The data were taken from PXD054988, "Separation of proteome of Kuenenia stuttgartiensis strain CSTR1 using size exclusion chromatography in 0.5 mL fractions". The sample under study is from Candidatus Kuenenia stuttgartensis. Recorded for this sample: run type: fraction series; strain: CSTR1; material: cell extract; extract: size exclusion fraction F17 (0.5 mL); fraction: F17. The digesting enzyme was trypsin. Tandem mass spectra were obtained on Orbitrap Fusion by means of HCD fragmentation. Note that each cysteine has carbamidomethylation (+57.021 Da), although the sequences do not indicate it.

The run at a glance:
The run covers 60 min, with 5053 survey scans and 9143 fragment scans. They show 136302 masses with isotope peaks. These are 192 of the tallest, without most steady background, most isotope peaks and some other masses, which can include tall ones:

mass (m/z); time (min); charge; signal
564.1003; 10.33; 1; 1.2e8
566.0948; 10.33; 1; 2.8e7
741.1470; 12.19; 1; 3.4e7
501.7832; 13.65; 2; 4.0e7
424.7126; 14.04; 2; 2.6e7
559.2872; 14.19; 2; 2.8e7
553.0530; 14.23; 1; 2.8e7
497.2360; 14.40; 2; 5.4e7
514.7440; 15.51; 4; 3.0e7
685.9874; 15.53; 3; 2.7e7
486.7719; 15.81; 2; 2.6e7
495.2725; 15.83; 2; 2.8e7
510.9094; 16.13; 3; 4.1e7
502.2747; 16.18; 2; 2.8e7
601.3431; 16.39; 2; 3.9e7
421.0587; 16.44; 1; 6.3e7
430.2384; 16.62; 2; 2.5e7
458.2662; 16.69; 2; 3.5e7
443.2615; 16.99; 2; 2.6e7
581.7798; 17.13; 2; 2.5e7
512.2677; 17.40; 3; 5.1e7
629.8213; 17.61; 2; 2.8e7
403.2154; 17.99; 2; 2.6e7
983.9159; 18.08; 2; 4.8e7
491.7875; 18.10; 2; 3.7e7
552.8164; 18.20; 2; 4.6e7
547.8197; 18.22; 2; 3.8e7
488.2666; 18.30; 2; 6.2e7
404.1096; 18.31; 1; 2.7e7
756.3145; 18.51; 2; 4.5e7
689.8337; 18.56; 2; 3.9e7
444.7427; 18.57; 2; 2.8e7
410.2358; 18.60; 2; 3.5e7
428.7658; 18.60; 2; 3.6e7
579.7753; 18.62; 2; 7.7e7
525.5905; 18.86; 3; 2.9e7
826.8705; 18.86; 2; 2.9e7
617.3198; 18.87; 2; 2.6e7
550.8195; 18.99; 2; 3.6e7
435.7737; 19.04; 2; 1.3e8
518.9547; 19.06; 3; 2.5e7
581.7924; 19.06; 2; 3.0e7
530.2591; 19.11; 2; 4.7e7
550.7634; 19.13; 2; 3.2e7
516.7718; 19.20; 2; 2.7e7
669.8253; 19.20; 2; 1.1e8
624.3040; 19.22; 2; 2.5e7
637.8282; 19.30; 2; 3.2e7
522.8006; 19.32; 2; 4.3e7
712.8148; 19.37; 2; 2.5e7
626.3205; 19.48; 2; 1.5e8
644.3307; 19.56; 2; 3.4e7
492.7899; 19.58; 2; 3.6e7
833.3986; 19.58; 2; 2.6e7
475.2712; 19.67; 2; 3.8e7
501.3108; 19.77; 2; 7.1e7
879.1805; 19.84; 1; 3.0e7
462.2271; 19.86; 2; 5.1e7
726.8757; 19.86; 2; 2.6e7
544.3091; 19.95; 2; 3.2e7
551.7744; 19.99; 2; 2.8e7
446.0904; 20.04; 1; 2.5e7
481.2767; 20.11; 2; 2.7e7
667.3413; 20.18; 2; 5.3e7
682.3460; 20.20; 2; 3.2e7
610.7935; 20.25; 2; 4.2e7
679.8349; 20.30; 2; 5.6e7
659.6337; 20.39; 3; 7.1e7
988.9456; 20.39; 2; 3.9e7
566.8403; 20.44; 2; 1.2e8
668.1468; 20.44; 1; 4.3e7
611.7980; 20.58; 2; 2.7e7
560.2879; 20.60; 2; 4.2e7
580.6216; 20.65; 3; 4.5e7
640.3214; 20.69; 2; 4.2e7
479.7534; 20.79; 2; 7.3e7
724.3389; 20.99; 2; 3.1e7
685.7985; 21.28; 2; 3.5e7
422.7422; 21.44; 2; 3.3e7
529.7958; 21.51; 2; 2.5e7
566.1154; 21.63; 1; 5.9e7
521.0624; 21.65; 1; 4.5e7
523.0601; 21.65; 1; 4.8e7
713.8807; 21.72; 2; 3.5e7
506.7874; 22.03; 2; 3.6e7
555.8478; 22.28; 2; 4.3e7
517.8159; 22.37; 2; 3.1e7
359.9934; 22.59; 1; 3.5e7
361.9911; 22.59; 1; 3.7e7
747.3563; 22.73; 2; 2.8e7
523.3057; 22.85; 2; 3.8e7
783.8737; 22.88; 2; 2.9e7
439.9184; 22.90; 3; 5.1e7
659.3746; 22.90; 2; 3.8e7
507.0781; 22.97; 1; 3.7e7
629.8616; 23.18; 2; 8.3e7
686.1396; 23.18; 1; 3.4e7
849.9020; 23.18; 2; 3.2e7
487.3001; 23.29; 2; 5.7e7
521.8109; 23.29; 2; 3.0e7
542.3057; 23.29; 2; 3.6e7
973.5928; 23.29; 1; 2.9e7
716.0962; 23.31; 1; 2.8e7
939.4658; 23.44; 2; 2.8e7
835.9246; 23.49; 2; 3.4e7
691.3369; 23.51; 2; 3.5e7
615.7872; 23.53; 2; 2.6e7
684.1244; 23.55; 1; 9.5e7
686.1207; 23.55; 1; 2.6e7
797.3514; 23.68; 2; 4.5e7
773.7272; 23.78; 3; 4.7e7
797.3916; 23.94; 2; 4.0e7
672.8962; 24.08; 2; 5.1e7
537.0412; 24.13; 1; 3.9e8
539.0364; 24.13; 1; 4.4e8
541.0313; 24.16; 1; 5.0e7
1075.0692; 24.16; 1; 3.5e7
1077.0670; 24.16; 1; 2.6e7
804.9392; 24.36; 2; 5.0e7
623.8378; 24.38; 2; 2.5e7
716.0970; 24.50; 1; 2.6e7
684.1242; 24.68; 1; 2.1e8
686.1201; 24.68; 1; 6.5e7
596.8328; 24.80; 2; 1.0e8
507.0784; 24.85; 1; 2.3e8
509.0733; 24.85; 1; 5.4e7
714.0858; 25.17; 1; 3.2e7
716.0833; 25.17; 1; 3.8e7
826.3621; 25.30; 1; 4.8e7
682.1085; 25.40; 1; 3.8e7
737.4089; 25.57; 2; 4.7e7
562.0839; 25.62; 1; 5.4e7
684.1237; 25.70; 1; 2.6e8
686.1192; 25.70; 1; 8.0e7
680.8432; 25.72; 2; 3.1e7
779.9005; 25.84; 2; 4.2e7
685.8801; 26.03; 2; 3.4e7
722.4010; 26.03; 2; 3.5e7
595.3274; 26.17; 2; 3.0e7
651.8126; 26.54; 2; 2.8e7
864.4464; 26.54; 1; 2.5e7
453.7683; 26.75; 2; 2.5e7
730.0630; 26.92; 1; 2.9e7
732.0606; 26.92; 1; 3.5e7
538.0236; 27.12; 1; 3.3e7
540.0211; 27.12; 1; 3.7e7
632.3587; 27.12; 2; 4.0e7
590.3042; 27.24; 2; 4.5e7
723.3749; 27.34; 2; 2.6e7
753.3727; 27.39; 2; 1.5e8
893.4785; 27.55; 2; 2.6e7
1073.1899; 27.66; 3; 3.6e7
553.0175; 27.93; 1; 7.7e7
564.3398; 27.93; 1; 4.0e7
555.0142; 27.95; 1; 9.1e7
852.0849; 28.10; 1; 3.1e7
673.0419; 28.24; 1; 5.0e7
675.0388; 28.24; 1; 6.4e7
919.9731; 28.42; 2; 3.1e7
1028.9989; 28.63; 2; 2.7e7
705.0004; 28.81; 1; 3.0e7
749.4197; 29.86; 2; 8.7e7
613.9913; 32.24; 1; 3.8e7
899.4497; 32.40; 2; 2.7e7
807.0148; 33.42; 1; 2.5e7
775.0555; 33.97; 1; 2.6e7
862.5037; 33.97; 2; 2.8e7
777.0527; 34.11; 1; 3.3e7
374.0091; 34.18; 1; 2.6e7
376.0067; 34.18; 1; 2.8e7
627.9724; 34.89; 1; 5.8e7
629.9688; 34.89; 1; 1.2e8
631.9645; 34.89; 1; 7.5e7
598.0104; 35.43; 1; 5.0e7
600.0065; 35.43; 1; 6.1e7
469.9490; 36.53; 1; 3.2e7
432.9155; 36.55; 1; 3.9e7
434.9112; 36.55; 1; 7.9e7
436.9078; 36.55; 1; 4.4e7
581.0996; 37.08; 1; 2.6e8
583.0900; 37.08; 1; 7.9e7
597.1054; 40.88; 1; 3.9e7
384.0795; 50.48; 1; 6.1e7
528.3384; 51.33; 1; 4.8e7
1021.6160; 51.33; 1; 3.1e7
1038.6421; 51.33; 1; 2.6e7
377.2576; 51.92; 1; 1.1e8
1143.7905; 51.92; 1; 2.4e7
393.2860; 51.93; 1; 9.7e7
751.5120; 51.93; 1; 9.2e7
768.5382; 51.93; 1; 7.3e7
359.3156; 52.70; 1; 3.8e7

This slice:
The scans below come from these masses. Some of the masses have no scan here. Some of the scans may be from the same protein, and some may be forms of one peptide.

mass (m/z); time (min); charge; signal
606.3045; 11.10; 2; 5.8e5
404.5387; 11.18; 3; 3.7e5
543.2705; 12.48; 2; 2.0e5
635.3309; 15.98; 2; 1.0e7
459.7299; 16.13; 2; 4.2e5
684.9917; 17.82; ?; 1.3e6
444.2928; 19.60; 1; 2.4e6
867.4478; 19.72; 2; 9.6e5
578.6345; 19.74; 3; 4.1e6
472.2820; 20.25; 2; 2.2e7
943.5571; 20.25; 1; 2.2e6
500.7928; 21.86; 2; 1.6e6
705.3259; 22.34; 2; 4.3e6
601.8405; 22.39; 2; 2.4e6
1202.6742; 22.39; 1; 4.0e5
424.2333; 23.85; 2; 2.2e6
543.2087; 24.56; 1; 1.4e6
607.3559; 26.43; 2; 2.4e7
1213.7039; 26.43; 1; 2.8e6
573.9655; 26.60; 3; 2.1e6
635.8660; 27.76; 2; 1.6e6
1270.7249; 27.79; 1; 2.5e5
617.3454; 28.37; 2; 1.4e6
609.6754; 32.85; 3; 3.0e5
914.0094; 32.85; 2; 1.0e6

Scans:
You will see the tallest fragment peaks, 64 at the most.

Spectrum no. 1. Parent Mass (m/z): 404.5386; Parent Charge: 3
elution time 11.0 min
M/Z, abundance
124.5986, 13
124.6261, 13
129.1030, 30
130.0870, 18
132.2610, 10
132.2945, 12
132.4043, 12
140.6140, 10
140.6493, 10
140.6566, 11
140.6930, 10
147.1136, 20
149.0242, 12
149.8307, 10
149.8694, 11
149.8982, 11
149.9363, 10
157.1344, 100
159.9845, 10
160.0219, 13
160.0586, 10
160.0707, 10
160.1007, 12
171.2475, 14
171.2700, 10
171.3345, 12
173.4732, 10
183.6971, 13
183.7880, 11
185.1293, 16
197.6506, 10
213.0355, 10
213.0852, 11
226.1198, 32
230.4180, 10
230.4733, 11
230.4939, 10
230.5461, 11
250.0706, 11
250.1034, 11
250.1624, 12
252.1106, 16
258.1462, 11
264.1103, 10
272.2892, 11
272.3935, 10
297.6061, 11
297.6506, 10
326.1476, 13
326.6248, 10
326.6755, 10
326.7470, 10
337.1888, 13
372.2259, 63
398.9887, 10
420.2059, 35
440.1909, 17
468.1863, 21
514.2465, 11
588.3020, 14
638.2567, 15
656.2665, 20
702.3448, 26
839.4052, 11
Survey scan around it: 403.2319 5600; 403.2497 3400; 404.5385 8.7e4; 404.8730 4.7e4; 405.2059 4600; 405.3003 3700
Proposed peptide: ALSTHNSEPQK
P(correct): 99%
From: 3-oxoacyl-[acyl-carrier-protein] synthase 2 (fabF, Q1PYH6, Kuenenia stuttgartiensis)
What each peak is:
m/z 147.11: y1
m/z 372.23: y3
m/z 588.30: y5
m/z 702.34: y6
m/z 839.41: y7
m/z 420.21: y7(2+)
m/z 514.25: y9(2+)
m/z 185.13: b2
m/z 129.10: y1-H2O
m/z 130.09: y1-NH3
m/z 258.15: y2-NH3
m/z 157.13: a2
m/z 326.15: internal-STH
m/z 440.19: internal-STHN
m/z 468.19: internal-HNSE

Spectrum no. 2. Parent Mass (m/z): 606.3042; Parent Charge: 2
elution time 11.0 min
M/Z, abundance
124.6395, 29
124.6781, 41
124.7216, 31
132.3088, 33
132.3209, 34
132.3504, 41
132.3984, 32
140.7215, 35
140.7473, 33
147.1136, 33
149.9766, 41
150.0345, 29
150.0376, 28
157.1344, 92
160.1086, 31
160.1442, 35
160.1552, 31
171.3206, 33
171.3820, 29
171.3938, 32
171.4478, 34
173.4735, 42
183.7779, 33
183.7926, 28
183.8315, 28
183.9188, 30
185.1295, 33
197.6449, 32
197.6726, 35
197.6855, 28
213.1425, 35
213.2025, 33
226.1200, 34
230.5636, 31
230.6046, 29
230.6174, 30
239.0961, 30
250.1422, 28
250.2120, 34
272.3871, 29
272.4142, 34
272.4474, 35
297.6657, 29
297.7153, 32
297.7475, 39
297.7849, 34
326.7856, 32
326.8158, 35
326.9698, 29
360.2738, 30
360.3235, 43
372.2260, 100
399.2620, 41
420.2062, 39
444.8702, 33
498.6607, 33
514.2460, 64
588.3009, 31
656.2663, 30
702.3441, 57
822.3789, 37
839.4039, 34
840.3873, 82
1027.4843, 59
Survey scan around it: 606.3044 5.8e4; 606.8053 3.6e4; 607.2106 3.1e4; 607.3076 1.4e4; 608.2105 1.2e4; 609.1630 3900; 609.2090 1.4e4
The same neutral mass as scan 1, at another charge and at about the same time. The peaks in common include scan 1's b2, y1, y3, y5, y6, y7, y7(2+) and y9(2+).
Proposed peptide: ALSTHNSEPQK
P(correct): 99%
From: 3-oxoacyl-[acyl-carrier-protein] synthase 2 (fabF, Q1PYH6, Kuenenia stuttgartiensis)
What each peak is:
m/z 147.11: y1
m/z 372.23: y3
m/z 588.30: y5
m/z 702.34: y6
m/z 839.40: y7
m/z 420.21: y7(2+)
m/z 1027.48: y9
m/z 514.25: y9(2+)
m/z 185.13: b2
m/z 840.39: b8
m/z 822.38: b8-H2O
m/z 157.13: a2

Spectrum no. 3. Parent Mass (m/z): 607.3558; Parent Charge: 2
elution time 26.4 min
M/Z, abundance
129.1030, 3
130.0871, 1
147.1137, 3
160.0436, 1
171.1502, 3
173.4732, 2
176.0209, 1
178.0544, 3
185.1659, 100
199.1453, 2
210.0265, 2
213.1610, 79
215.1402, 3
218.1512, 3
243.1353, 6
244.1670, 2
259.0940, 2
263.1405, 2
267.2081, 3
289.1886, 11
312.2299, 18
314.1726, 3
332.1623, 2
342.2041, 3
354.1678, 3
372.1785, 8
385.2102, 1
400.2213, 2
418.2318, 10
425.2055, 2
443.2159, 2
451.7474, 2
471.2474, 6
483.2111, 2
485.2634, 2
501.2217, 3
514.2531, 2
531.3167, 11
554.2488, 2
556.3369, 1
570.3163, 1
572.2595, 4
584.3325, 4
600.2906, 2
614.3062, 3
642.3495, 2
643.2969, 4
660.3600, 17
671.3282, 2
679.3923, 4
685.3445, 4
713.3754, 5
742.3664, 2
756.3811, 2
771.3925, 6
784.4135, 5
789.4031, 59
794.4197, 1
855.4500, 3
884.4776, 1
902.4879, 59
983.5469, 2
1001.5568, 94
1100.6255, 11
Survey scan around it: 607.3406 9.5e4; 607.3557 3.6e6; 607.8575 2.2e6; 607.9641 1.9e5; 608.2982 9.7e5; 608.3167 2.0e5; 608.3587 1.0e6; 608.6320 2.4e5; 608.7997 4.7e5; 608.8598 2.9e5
Proposed peptide: IVVIEELEAAK
P(correct): 99%
From: 3-oxoacyl-[acyl-carrier-protein] synthase 2 (fabF, Q1PYH6, Kuenenia stuttgartiensis)
What each peak is:
m/z 147.11: y1
m/z 218.15: y2
m/z 289.19: y3
m/z 418.23: y4
m/z 531.32: y5
m/z 660.36: y6
m/z 789.40: y7
m/z 902.49: y8
m/z 451.75: y8(2+)
m/z 1001.56: y9
m/z 1100.63: y10
m/z 213.16: b2
m/z 312.23: b3
m/z 129.10: y1-H2O
m/z 130.09: y1-NH3
m/z 400.22: y4-H2O
m/z 642.35: y6-H2O
m/z 771.39: y7-H2O
m/z 884.48: y8-H2O
m/z 983.55: y9-H2O
m/z 185.17: a2
m/z 171.15: internal-VV-CO
m/z 199.15: internal-VV
m/z 215.14: internal-IE-CO
m/z 243.14: internal-IE
m/z 259.09: internal-EE
m/z 314.17: internal-LEA
m/z 342.20: internal-VIE
m/z 354.17: internal-IEE-H2O
m/z 372.18: internal-IEE
m/z 385.21: internal-LEAA
m/z 443.22: internal-ELEA
m/z 471.25: internal-VIEE
m/z 485.26: internal-IEEL
m/z 501.22: internal-EELE

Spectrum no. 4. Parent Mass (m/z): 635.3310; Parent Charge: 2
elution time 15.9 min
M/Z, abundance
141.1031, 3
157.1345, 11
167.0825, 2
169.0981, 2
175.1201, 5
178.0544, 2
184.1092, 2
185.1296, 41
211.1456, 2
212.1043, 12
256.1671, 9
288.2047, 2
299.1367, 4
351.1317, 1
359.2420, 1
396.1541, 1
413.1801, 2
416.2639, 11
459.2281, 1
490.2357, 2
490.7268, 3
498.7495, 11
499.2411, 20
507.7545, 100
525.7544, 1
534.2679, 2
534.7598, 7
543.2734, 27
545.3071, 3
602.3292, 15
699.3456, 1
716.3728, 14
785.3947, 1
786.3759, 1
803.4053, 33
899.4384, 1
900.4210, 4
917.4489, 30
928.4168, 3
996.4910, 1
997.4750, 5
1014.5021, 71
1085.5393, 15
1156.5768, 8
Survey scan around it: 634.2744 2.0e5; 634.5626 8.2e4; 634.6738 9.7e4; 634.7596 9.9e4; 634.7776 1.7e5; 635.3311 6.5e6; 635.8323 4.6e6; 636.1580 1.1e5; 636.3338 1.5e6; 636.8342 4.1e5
Proposed peptide: IAAPNSNGEGAIR
P(correct): 99%
From: 3-oxoacyl-[acyl-carrier-protein] synthase 2 (fabF, Q1PYH6, Kuenenia stuttgartiensis)
What each peak is:
m/z 175.12: y1
m/z 288.20: y2
m/z 359.24: y3
m/z 416.26: y4
m/z 545.31: y5
m/z 602.33: y6
m/z 716.37: y7
m/z 803.41: y8
m/z 917.45: y9
m/z 459.23: y9(2+)
m/z 1014.50: y10
m/z 507.75: y10(2+)
m/z 1085.54: y11
m/z 543.27: y11(2+)
m/z 1156.58: y12
m/z 185.13: b2
m/z 256.17: b3
m/z 699.35: y7-NH3
m/z 785.39: y8-H2O
m/z 786.38: y8-NH3
m/z 899.44: y9-H2O
m/z 900.42: y9-NH3
m/z 996.49: y10-H2O
m/z 997.48: y10-NH3
m/z 498.75: y10-H2O(2+)
m/z 499.24: y10-NH3(2+)
m/z 534.27: y11-H2O(2+)
m/z 534.76: y11-NH3(2+)
m/z 157.13: a2
m/z 141.10: internal-AP-CO
m/z 169.10: internal-AP
m/z 184.11: internal-PN-CO
m/z 212.10: internal-PN
m/z 299.14: internal-PNS
m/z 413.18: internal-PNSN

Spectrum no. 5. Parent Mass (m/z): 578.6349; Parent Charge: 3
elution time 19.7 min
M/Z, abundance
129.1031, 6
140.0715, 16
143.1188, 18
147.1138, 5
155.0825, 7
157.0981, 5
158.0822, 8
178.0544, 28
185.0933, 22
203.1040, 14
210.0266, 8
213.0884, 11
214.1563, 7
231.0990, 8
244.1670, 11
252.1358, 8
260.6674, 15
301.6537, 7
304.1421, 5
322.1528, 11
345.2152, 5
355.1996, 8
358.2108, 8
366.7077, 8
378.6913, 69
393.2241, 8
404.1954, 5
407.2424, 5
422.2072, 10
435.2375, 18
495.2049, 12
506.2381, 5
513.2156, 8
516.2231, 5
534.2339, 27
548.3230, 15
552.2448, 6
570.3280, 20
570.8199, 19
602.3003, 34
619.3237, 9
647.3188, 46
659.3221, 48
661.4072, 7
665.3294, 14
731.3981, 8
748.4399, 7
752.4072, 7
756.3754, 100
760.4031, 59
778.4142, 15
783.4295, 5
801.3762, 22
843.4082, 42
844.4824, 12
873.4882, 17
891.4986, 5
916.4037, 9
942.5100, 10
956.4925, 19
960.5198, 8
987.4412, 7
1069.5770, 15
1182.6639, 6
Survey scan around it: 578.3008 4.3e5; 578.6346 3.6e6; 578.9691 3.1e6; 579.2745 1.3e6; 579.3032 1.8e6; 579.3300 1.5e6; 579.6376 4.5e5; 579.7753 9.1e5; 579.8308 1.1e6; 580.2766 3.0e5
Proposed peptide: ETPSHIIISPGPCTPK
P(correct): 99%
From: Aminodeoxychorismate synthase, subunit II (trpG, Q1Q1G2, Kuenenia stuttgartiensis)
What each peak is:
m/z 147.11: y1
m/z 244.17: y2
m/z 345.22: y3
m/z 602.30: y5
m/z 301.65: y5(2+)
m/z 659.32: y6
m/z 756.38: y7
m/z 378.69: y7(2+)
m/z 843.41: y8
m/z 422.21: y8(2+)
m/z 956.49: y9
m/z 1069.58: y10
m/z 1182.66: y11
m/z 752.41: y14(2+)
m/z 231.10: b2
m/z 552.24: b5
m/z 665.33: b6
m/z 778.41: b7
m/z 891.50: b8
m/z 129.10: y1-H2O
m/z 213.09: b2-H2O
m/z 534.23: b5-H2O
m/z 647.32: b6-H2O
m/z 760.40: b7-H2O
m/z 873.49: b8-H2O
m/z 960.52: b9-H2O
m/z 203.10: a2
m/z 155.08: internal-PG
m/z 157.10: internal-PS-CO
m/z 185.09: internal-PS
m/z 252.14: internal-PGP
m/z 304.14: internal-PSH-H2O
m/z 322.15: internal-PSH
m/z 355.20: internal-ISPG
m/z 435.24: internal-PSHI
m/z 513.22: internal-PGPCT
m/z 548.32: internal-PSHII
m/z 661.41: internal-PSHIII

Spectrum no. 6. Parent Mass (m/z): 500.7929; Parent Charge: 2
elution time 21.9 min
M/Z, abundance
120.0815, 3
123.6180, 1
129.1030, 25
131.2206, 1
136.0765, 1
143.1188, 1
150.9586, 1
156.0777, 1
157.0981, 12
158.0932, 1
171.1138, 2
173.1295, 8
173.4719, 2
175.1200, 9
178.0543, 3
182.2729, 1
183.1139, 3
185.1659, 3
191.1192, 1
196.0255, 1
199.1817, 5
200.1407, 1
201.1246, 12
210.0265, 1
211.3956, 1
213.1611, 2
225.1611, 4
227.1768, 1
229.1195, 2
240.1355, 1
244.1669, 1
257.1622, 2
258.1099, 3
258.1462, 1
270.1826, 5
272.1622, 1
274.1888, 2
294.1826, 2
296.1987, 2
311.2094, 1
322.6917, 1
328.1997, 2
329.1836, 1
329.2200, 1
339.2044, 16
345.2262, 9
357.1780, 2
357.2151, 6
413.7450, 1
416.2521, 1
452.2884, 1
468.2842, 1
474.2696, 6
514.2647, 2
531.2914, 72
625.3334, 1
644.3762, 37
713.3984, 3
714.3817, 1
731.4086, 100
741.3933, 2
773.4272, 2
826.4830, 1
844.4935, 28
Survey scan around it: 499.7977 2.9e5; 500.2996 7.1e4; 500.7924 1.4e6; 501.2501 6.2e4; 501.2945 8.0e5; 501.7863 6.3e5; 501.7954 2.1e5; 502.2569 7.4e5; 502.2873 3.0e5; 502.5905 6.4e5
Proposed peptide: GVISIGEAVR
P(correct): 99%
From: 3-oxoacyl-[acyl-carrier-protein] synthase 2 (fabF, Q1PYH6, Kuenenia stuttgartiensis)
What each peak is:
m/z 175.12: y1
m/z 274.19: y2
m/z 345.23: y3
m/z 474.27: y4
m/z 531.29: y5
m/z 644.38: y6
m/z 322.69: y6(2+)
m/z 731.41: y7
m/z 844.49: y8
m/z 157.10: b2
m/z 270.18: b3
m/z 357.22: b4
m/z 158.09: y1-NH3
m/z 257.16: y2-NH3
m/z 328.20: y3-NH3
m/z 514.26: y5-NH3
m/z 713.40: y7-H2O
m/z 714.38: y7-NH3
m/z 413.75: y8-H2O(2+)
m/z 339.20: b4-H2O
m/z 452.29: b5-H2O
m/z 129.10: a2
m/z 329.22: a4
m/z 143.12: internal-IG-CO
m/z 171.11: internal-IG
m/z 173.13: internal-IS-CO
m/z 183.11: internal-IS-H2O
m/z 185.17: internal-VI-CO
m/z 201.12: internal-IS
m/z 213.16: internal-VI
m/z 240.14: internal-SIG-H2O
m/z 258.11: internal-GEA
m/z 258.15: internal-SIG
m/z 357.18: internal-GEAV

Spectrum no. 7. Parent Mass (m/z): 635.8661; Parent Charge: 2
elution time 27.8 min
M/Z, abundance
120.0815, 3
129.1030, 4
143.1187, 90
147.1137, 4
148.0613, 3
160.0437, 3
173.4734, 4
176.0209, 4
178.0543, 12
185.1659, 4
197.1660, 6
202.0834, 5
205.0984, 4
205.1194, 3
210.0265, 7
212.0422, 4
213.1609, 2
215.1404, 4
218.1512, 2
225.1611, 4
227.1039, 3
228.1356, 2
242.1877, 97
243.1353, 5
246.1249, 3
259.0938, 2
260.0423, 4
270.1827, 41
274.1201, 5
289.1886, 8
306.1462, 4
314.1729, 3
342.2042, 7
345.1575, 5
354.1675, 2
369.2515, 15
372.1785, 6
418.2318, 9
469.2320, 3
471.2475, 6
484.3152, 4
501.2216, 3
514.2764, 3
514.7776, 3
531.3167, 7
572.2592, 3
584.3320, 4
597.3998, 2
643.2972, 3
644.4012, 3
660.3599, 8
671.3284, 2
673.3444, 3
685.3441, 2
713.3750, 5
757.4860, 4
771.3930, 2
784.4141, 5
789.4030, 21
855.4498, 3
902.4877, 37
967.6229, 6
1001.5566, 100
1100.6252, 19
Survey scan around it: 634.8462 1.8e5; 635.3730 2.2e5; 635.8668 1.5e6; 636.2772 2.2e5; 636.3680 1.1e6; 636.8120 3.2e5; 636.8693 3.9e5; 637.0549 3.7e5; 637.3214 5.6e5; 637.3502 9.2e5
Relative to scan 3, this peptide measures about 57.02 Da heavier. Shared peaks include that scan's y3, y4, y5, y6, y7, y8, y9 and y10. Shifted by that mass: scan 3's b2 to 270.18 (b3 here), b3 to 369.25 (b4 here).
Proposed peptide: GIVVIEELEAAK
P(correct): 99%
From: 3-oxoacyl-[acyl-carrier-protein] synthase 2 (fabF, Q1PYH6, Kuenenia stuttgartiensis)
What each peak is:
m/z 147.11: y1
m/z 218.15: y2
m/z 289.19: y3
m/z 418.23: y4
m/z 531.32: y5
m/z 660.36: y6
m/z 789.40: y7
m/z 902.49: y8
m/z 1001.56: y9
m/z 1100.63: y10
m/z 270.18: b3
m/z 369.25: b4
m/z 129.10: y1-H2O
m/z 771.39: y7-H2O
m/z 143.12: a2
m/z 242.19: a3
m/z 185.17: internal-IV-CO
m/z 213.16: internal-IV
m/z 215.14: internal-IE-CO
m/z 243.14: internal-IE
m/z 259.09: internal-EE
m/z 314.17: internal-LEA
m/z 342.20: internal-VIE
m/z 354.17: internal-IEE-H2O
m/z 372.18: internal-IEE
m/z 471.25: internal-VIEE
m/z 501.22: internal-EELE

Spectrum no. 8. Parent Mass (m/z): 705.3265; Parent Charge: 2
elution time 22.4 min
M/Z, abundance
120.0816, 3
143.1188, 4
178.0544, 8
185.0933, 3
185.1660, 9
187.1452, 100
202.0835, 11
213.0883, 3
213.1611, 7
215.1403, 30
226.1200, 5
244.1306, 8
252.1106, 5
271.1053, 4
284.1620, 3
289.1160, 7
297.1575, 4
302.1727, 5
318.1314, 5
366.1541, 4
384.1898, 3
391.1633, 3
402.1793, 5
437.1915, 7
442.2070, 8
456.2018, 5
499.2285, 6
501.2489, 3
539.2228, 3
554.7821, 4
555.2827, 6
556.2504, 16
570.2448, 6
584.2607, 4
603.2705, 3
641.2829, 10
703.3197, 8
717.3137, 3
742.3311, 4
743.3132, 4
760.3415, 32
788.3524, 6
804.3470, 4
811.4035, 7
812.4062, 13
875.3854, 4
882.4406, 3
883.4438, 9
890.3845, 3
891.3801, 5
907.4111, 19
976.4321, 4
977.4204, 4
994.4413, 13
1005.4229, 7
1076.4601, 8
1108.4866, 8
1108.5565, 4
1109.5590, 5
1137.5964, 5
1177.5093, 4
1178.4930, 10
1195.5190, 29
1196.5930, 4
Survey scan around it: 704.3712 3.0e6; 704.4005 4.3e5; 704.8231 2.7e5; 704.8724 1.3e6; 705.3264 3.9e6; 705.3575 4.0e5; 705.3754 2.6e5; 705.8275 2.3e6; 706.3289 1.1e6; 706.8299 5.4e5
Proposed peptide: TLSNSFGFGGHNAT
P(correct): 99%
From: 3-oxoacyl-[acyl-carrier-protein] synthase 2 (fabF, Q1PYH6, Kuenenia stuttgartiensis)
What each peak is:
m/z 442.21: y4
m/z 499.23: y5
m/z 556.25: y6
m/z 703.32: y7
m/z 760.34: y8
m/z 907.41: y9
m/z 994.44: y10
m/z 1108.49: y11
m/z 1195.52: y12
m/z 215.14: b2
m/z 302.17: b3
m/z 539.22: y6-NH3
m/z 742.33: y8-H2O
m/z 743.31: y8-NH3
m/z 890.38: y9-NH3
m/z 976.43: y10-H2O
m/z 977.42: y10-NH3
m/z 1177.51: y12-H2O
m/z 1178.49: y12-NH3
m/z 284.16: b3-H2O
m/z 187.15: a2
m/z 202.08: internal-SN
m/z 252.11: internal-HN
m/z 271.11: internal-SNS-H2O
m/z 289.12: internal-SNS
m/z 366.15: internal-GGHN
m/z 120.08: immonium F

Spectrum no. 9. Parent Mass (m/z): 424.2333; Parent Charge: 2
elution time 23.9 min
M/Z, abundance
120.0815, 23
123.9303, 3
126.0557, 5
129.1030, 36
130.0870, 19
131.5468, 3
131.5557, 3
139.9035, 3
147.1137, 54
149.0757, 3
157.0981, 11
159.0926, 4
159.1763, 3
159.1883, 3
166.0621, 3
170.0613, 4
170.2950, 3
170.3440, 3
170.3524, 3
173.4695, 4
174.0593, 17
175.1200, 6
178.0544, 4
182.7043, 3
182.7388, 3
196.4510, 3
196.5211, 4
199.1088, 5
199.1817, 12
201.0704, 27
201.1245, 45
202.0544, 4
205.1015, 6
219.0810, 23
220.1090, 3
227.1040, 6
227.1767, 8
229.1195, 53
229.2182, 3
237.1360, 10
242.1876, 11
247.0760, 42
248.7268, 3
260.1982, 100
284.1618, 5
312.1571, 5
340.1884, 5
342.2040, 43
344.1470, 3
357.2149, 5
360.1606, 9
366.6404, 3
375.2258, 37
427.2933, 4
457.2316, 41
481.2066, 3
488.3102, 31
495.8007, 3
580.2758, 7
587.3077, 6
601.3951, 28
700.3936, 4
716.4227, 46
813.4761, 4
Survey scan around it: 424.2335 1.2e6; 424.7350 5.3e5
Proposed peptide: no peptide assigned

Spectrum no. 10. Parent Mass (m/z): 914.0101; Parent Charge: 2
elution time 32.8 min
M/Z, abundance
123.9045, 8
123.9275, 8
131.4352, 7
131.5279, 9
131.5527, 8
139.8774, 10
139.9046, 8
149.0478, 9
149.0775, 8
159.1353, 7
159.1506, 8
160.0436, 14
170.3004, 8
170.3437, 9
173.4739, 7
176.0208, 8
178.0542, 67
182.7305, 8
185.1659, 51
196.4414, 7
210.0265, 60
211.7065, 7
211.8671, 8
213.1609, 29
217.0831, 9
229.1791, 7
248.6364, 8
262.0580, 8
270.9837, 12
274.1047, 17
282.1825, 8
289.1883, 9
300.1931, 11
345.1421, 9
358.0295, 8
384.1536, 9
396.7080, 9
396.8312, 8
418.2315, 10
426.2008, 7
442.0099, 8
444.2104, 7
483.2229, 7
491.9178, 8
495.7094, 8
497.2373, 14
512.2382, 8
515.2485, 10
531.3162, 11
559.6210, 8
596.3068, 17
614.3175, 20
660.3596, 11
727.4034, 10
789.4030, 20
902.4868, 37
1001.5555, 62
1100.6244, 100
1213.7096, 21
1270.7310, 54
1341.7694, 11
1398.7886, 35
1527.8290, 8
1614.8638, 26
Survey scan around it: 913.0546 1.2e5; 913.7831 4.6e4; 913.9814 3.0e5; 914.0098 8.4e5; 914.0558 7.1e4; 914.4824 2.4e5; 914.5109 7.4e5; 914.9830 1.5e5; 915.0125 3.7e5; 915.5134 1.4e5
Against scan 7, this peptide measures about 556.29 Da heavier. Recurring here: that scan's y3, y4, y5, y6, y7, y8, y9 and y10.
Proposed peptide: VISEGAGIVVIEELEAAK
P(correct): 99%
From: 3-oxoacyl-[acyl-carrier-protein] synthase 2 (fabF, Q1PYH6, Kuenenia stuttgartiensis)
What each peak is:
m/z 289.19: y3
m/z 418.23: y4
m/z 531.32: y5
m/z 660.36: y6
m/z 789.40: y7
m/z 902.49: y8
m/z 1001.56: y9
m/z 1100.62: y10
m/z 1213.71: y11
m/z 1270.73: y12
m/z 1341.77: y13
m/z 1398.79: y14
m/z 1527.83: y15
m/z 1614.86: y16
m/z 213.16: b2
m/z 300.19: b3
m/z 614.32: b7
m/z 727.40: b8
m/z 282.18: b3-H2O
m/z 596.31: b7-H2O
m/z 185.17: a2
m/z 217.08: internal-SE
m/z 274.10: internal-SEG
m/z 345.14: internal-SEGA

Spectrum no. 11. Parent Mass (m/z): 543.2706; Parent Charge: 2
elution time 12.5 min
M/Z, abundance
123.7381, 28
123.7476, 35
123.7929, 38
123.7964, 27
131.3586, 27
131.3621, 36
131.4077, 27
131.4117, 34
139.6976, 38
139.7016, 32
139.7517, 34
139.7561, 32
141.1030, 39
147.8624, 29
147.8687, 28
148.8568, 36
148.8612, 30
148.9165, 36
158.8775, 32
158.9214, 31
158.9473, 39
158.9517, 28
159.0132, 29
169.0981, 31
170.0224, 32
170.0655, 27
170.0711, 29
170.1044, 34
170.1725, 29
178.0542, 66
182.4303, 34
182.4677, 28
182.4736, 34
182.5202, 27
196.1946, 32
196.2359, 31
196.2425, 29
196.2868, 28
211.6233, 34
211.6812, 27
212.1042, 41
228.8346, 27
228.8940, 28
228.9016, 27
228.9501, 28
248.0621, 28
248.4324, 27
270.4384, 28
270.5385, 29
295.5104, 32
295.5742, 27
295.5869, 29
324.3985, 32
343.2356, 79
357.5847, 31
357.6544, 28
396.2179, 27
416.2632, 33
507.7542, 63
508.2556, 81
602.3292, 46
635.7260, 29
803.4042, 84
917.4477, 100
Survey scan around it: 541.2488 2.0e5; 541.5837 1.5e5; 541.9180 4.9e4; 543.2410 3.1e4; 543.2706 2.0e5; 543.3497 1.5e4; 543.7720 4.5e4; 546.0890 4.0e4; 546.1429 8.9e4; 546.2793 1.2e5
Against scan 4, this peptide measures about 184.12 Da lighter. Shared peaks include scan 4's y4, y6, y8, y9 and y10(2+).
Proposed peptide: APNSNGEGAIR
P(correct): 99%
From: 3-oxoacyl-[acyl-carrier-protein] synthase 2 (fabF, Q1PYH6, Kuenenia stuttgartiensis)
What each peak is:
m/z 416.26: y4
m/z 602.33: y6
m/z 803.40: y8
m/z 917.45: y9
m/z 507.75: y10(2+)
m/z 169.10: b2
m/z 141.10: a2
m/z 508.26: y10(2+)+i

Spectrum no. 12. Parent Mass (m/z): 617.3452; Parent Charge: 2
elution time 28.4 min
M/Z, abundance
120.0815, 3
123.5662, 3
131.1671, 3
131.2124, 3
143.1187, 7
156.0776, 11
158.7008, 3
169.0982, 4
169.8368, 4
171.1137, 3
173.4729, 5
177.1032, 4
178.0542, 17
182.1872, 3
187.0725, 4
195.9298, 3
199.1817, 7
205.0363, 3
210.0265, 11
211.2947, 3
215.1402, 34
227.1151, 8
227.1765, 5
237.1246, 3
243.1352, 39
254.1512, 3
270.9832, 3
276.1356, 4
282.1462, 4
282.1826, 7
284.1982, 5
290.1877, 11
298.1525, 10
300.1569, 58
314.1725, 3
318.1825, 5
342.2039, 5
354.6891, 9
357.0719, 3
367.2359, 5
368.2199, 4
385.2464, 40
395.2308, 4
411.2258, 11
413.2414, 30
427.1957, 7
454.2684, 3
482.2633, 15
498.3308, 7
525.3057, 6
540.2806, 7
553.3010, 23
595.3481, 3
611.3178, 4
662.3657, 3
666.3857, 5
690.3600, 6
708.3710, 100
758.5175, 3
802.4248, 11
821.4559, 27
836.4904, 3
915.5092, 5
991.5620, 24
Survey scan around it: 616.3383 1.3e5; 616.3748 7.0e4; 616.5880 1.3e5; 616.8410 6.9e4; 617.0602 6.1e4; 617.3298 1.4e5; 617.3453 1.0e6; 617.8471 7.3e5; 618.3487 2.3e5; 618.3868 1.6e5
Proposed peptide: not identified

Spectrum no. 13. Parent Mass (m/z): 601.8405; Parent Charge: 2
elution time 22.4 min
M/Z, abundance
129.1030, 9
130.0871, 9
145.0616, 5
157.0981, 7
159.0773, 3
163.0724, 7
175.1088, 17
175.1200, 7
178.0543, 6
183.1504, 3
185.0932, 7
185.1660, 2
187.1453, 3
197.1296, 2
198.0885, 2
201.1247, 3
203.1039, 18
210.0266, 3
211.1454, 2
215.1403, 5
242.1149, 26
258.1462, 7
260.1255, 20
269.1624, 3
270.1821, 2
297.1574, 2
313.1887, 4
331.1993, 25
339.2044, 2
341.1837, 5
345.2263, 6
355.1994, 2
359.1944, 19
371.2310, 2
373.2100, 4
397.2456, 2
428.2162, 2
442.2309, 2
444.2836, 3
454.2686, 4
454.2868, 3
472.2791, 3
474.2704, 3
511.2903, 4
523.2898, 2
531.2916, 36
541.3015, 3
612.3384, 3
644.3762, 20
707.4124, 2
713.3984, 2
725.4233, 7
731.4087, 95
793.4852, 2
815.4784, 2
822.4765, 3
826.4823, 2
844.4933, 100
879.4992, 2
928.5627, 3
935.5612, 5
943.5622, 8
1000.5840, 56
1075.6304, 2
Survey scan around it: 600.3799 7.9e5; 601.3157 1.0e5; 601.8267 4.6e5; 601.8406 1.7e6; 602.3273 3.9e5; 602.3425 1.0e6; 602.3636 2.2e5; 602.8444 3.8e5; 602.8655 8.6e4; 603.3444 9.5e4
Relative to scan 6, the neutral mass is about 202.10 Da heavier. Recurring here: that scan's y1, y3, y4, y5, y6, y7 and y8. Shifted by that mass: that scan's b2 to 359.19 (b4 here), b3 to 472.28 (b5 here).
Proposed peptide: TTGVISIGEAVR
P(correct): 99%
From: 3-oxoacyl-[acyl-carrier-protein] synthase 2 (fabF, Q1PYH6, Kuenenia stuttgartiensis)
What each peak is:
m/z 175.12: y1
m/z 345.23: y3
m/z 474.27: y4
m/z 531.29: y5
m/z 644.38: y6
m/z 731.41: y7
m/z 844.49: y8
m/z 943.56: y9
m/z 1000.58: y10
m/z 203.10: b2
m/z 260.13: b3
m/z 359.19: b4
m/z 472.28: b5
m/z 713.40: y7-H2O
m/z 826.48: y8-H2O
m/z 185.09: b2-H2O
m/z 242.11: b3-H2O
m/z 341.18: b4-H2O
m/z 454.27: b5-H2O
m/z 541.30: b6-H2O
m/z 175.11: a2
m/z 331.20: a4
m/z 444.28: a5
m/z 129.10: internal-GV-CO
m/z 157.10: internal-GV
m/z 159.08: internal-TG
m/z 201.12: internal-IS
m/z 258.15: internal-TGV
m/z 270.18: internal-GVI
m/z 371.23: internal-TGVI

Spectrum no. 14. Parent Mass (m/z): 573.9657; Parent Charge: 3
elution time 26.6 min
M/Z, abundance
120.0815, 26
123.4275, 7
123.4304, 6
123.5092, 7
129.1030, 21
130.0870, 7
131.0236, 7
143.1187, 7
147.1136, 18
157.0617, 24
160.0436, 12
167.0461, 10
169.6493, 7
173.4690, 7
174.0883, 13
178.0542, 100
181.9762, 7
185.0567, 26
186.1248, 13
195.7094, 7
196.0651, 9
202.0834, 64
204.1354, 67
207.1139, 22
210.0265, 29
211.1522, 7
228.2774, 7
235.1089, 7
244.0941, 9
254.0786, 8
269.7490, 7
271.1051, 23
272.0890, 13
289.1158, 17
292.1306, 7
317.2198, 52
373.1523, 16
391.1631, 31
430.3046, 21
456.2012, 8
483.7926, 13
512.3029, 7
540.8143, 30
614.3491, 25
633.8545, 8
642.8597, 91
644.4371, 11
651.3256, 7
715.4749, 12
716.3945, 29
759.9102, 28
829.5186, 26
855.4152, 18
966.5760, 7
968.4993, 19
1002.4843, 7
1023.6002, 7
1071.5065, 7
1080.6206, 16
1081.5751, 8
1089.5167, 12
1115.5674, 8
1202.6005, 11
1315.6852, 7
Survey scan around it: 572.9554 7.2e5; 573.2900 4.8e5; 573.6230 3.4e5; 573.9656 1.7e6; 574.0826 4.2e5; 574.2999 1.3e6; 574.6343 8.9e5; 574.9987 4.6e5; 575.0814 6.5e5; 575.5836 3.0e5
Proposed peptide: SNSFGFGGHNATIILGK
P(correct): 99%
From: 3-oxoacyl-[acyl-carrier-protein] synthase 2 (fabF, Q1PYH6, Kuenenia stuttgartiensis)
What each peak is:
m/z 147.11: y1
m/z 204.14: y2
m/z 317.22: y3
m/z 430.30: y4
m/z 644.44: y6
m/z 715.47: y7
m/z 829.52: y8
m/z 966.58: y9
m/z 483.79: y9(2+)
m/z 1023.60: y10
m/z 512.30: y10(2+)
m/z 1080.62: y11
m/z 540.81: y11(2+)
m/z 614.35: y12(2+)
m/z 642.86: y13(2+)
m/z 716.39: y14(2+)
m/z 759.91: y15(2+)
m/z 202.08: b2
m/z 289.12: b3
m/z 129.10: y1-H2O
m/z 130.09: y1-NH3
m/z 186.12: y2-H2O
m/z 633.85: y13-H2O(2+)
m/z 185.06: b2-NH3
m/z 271.11: b3-H2O
m/z 272.09: b3-NH3
m/z 174.09: a2
m/z 207.11: internal-SF-CO
m/z 235.11: internal-SF
m/z 292.13: internal-SFG
m/z 120.08: immonium F

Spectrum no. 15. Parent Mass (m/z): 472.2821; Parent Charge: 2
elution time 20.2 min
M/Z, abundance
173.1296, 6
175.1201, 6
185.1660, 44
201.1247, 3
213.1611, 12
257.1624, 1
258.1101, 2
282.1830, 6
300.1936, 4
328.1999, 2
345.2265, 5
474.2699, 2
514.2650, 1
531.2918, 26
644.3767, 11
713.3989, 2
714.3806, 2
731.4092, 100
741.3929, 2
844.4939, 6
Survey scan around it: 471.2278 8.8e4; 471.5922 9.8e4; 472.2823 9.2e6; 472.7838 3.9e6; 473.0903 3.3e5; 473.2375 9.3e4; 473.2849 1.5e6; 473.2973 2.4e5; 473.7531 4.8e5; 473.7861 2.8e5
Against scan 6, the neutral mass is about 57.02 Da lighter. The peaks in common include that scan's y1, y3, y4, y5, y6, y7 and y8. Shifted by that mass: that scan's b3 to 213.16 (b2 here), b4 to 300.19 (b3 here).
Proposed peptide: VISIGEAVR
P(correct): 99%
From: 3-oxoacyl-[acyl-carrier-protein] synthase 2 (fabF, Q1PYH6, Kuenenia stuttgartiensis)
What each peak is:
m/z 175.12: y1
m/z 345.23: y3
m/z 474.27: y4
m/z 531.29: y5
m/z 644.38: y6
m/z 731.41: y7
m/z 844.49: y8
m/z 213.16: b2
m/z 300.19: b3
m/z 257.16: y2-NH3
m/z 328.20: y3-NH3
m/z 514.27: y5-NH3
m/z 713.40: y7-H2O
m/z 714.38: y7-NH3
m/z 282.18: b3-H2O
m/z 185.17: a2
m/z 173.13: internal-IS-CO
m/z 201.12: internal-IS
m/z 258.11: internal-GEA

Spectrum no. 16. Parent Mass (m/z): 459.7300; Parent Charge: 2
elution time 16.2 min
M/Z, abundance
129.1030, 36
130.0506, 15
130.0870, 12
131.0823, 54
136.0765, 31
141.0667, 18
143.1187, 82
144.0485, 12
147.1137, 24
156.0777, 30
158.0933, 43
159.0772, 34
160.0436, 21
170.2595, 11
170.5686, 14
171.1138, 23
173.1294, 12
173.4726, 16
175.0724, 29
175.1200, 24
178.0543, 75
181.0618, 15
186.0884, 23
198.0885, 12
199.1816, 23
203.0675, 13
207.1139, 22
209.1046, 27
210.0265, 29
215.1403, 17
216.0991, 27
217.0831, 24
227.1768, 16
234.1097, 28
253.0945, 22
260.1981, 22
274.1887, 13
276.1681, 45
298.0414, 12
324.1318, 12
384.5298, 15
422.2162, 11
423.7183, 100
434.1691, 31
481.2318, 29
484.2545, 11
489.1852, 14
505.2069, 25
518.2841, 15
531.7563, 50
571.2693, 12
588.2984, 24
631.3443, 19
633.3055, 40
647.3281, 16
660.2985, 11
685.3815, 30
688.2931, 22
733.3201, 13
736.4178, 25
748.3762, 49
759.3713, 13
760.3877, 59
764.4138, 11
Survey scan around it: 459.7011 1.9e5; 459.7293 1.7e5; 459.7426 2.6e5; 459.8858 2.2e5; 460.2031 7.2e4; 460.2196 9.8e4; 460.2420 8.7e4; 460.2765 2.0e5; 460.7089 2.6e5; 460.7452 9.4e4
Proposed peptide: SAEQENLK
P(correct): 45%
Alternative assignments: none of these (55%)
From: Uncharacterized protein (kuste4426, Q1Q594, Kuenenia stuttgartiensis), if the peptide is right
What each peak is:
m/z 147.11: y1
m/z 260.20: y2
m/z 631.34: y5
m/z 760.39: y6
m/z 159.08: b2
m/z 129.10: y1-H2O
m/z 130.09: y1-NH3
m/z 141.07: b2-H2O
m/z 131.08: a2

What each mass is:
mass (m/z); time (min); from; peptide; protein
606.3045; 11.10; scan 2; ALSTHNSEPQK; fabF
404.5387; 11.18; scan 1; ALSTHNSEPQK; fabF
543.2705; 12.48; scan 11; APNSNGEGAIR; fabF
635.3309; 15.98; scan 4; IAAPNSNGEGAIR; fabF
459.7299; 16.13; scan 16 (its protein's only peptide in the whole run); SAEQENLK (only a guess); Uncharacterized protein (Q1Q594), if the peptide is right (rests on one peptide)
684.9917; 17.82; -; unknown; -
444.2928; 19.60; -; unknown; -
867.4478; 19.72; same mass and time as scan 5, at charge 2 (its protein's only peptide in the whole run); ETPSHIIISPGPCTPK; trpG (rests on one peptide)
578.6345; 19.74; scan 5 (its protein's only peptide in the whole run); ETPSHIIISPGPCTPK; trpG (rests on one peptide)
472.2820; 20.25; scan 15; VISIGEAVR; fabF
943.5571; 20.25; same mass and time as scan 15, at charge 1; VISIGEAVR; fabF
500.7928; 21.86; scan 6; GVISIGEAVR; fabF
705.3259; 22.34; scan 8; TLSNSFGFGGHNAT; fabF
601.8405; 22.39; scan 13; TTGVISIGEAVR; fabF
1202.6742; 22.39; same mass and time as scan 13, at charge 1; TTGVISIGEAVR; fabF
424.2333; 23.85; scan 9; unknown; -
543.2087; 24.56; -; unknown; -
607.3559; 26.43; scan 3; IVVIEELEAAK; fabF
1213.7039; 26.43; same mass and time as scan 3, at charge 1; IVVIEELEAAK; fabF
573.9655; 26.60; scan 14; SNSFGFGGHNATIILGK; fabF
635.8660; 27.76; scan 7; GIVVIEELEAAK; fabF
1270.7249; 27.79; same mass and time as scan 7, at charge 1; GIVVIEELEAAK; fabF
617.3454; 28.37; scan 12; unknown; -
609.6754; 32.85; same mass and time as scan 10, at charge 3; VISEGAGIVVIEELEAAK; fabF
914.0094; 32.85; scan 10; VISEGAGIVVIEELEAAK; fabF

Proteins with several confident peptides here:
- Scans 1, 2, 3, 4, 6, 7, 8, 10, 11, 13, 14 and 15: 11 peptides of 3-oxoacyl-[acyl-carrier-protein] synthase 2 (fabF, Q1PYH6, Kuenenia stuttgartiensis). These scans cover residues 166-177, 209-219, 232-249, 271-283 and 395-413 of its 414 residues.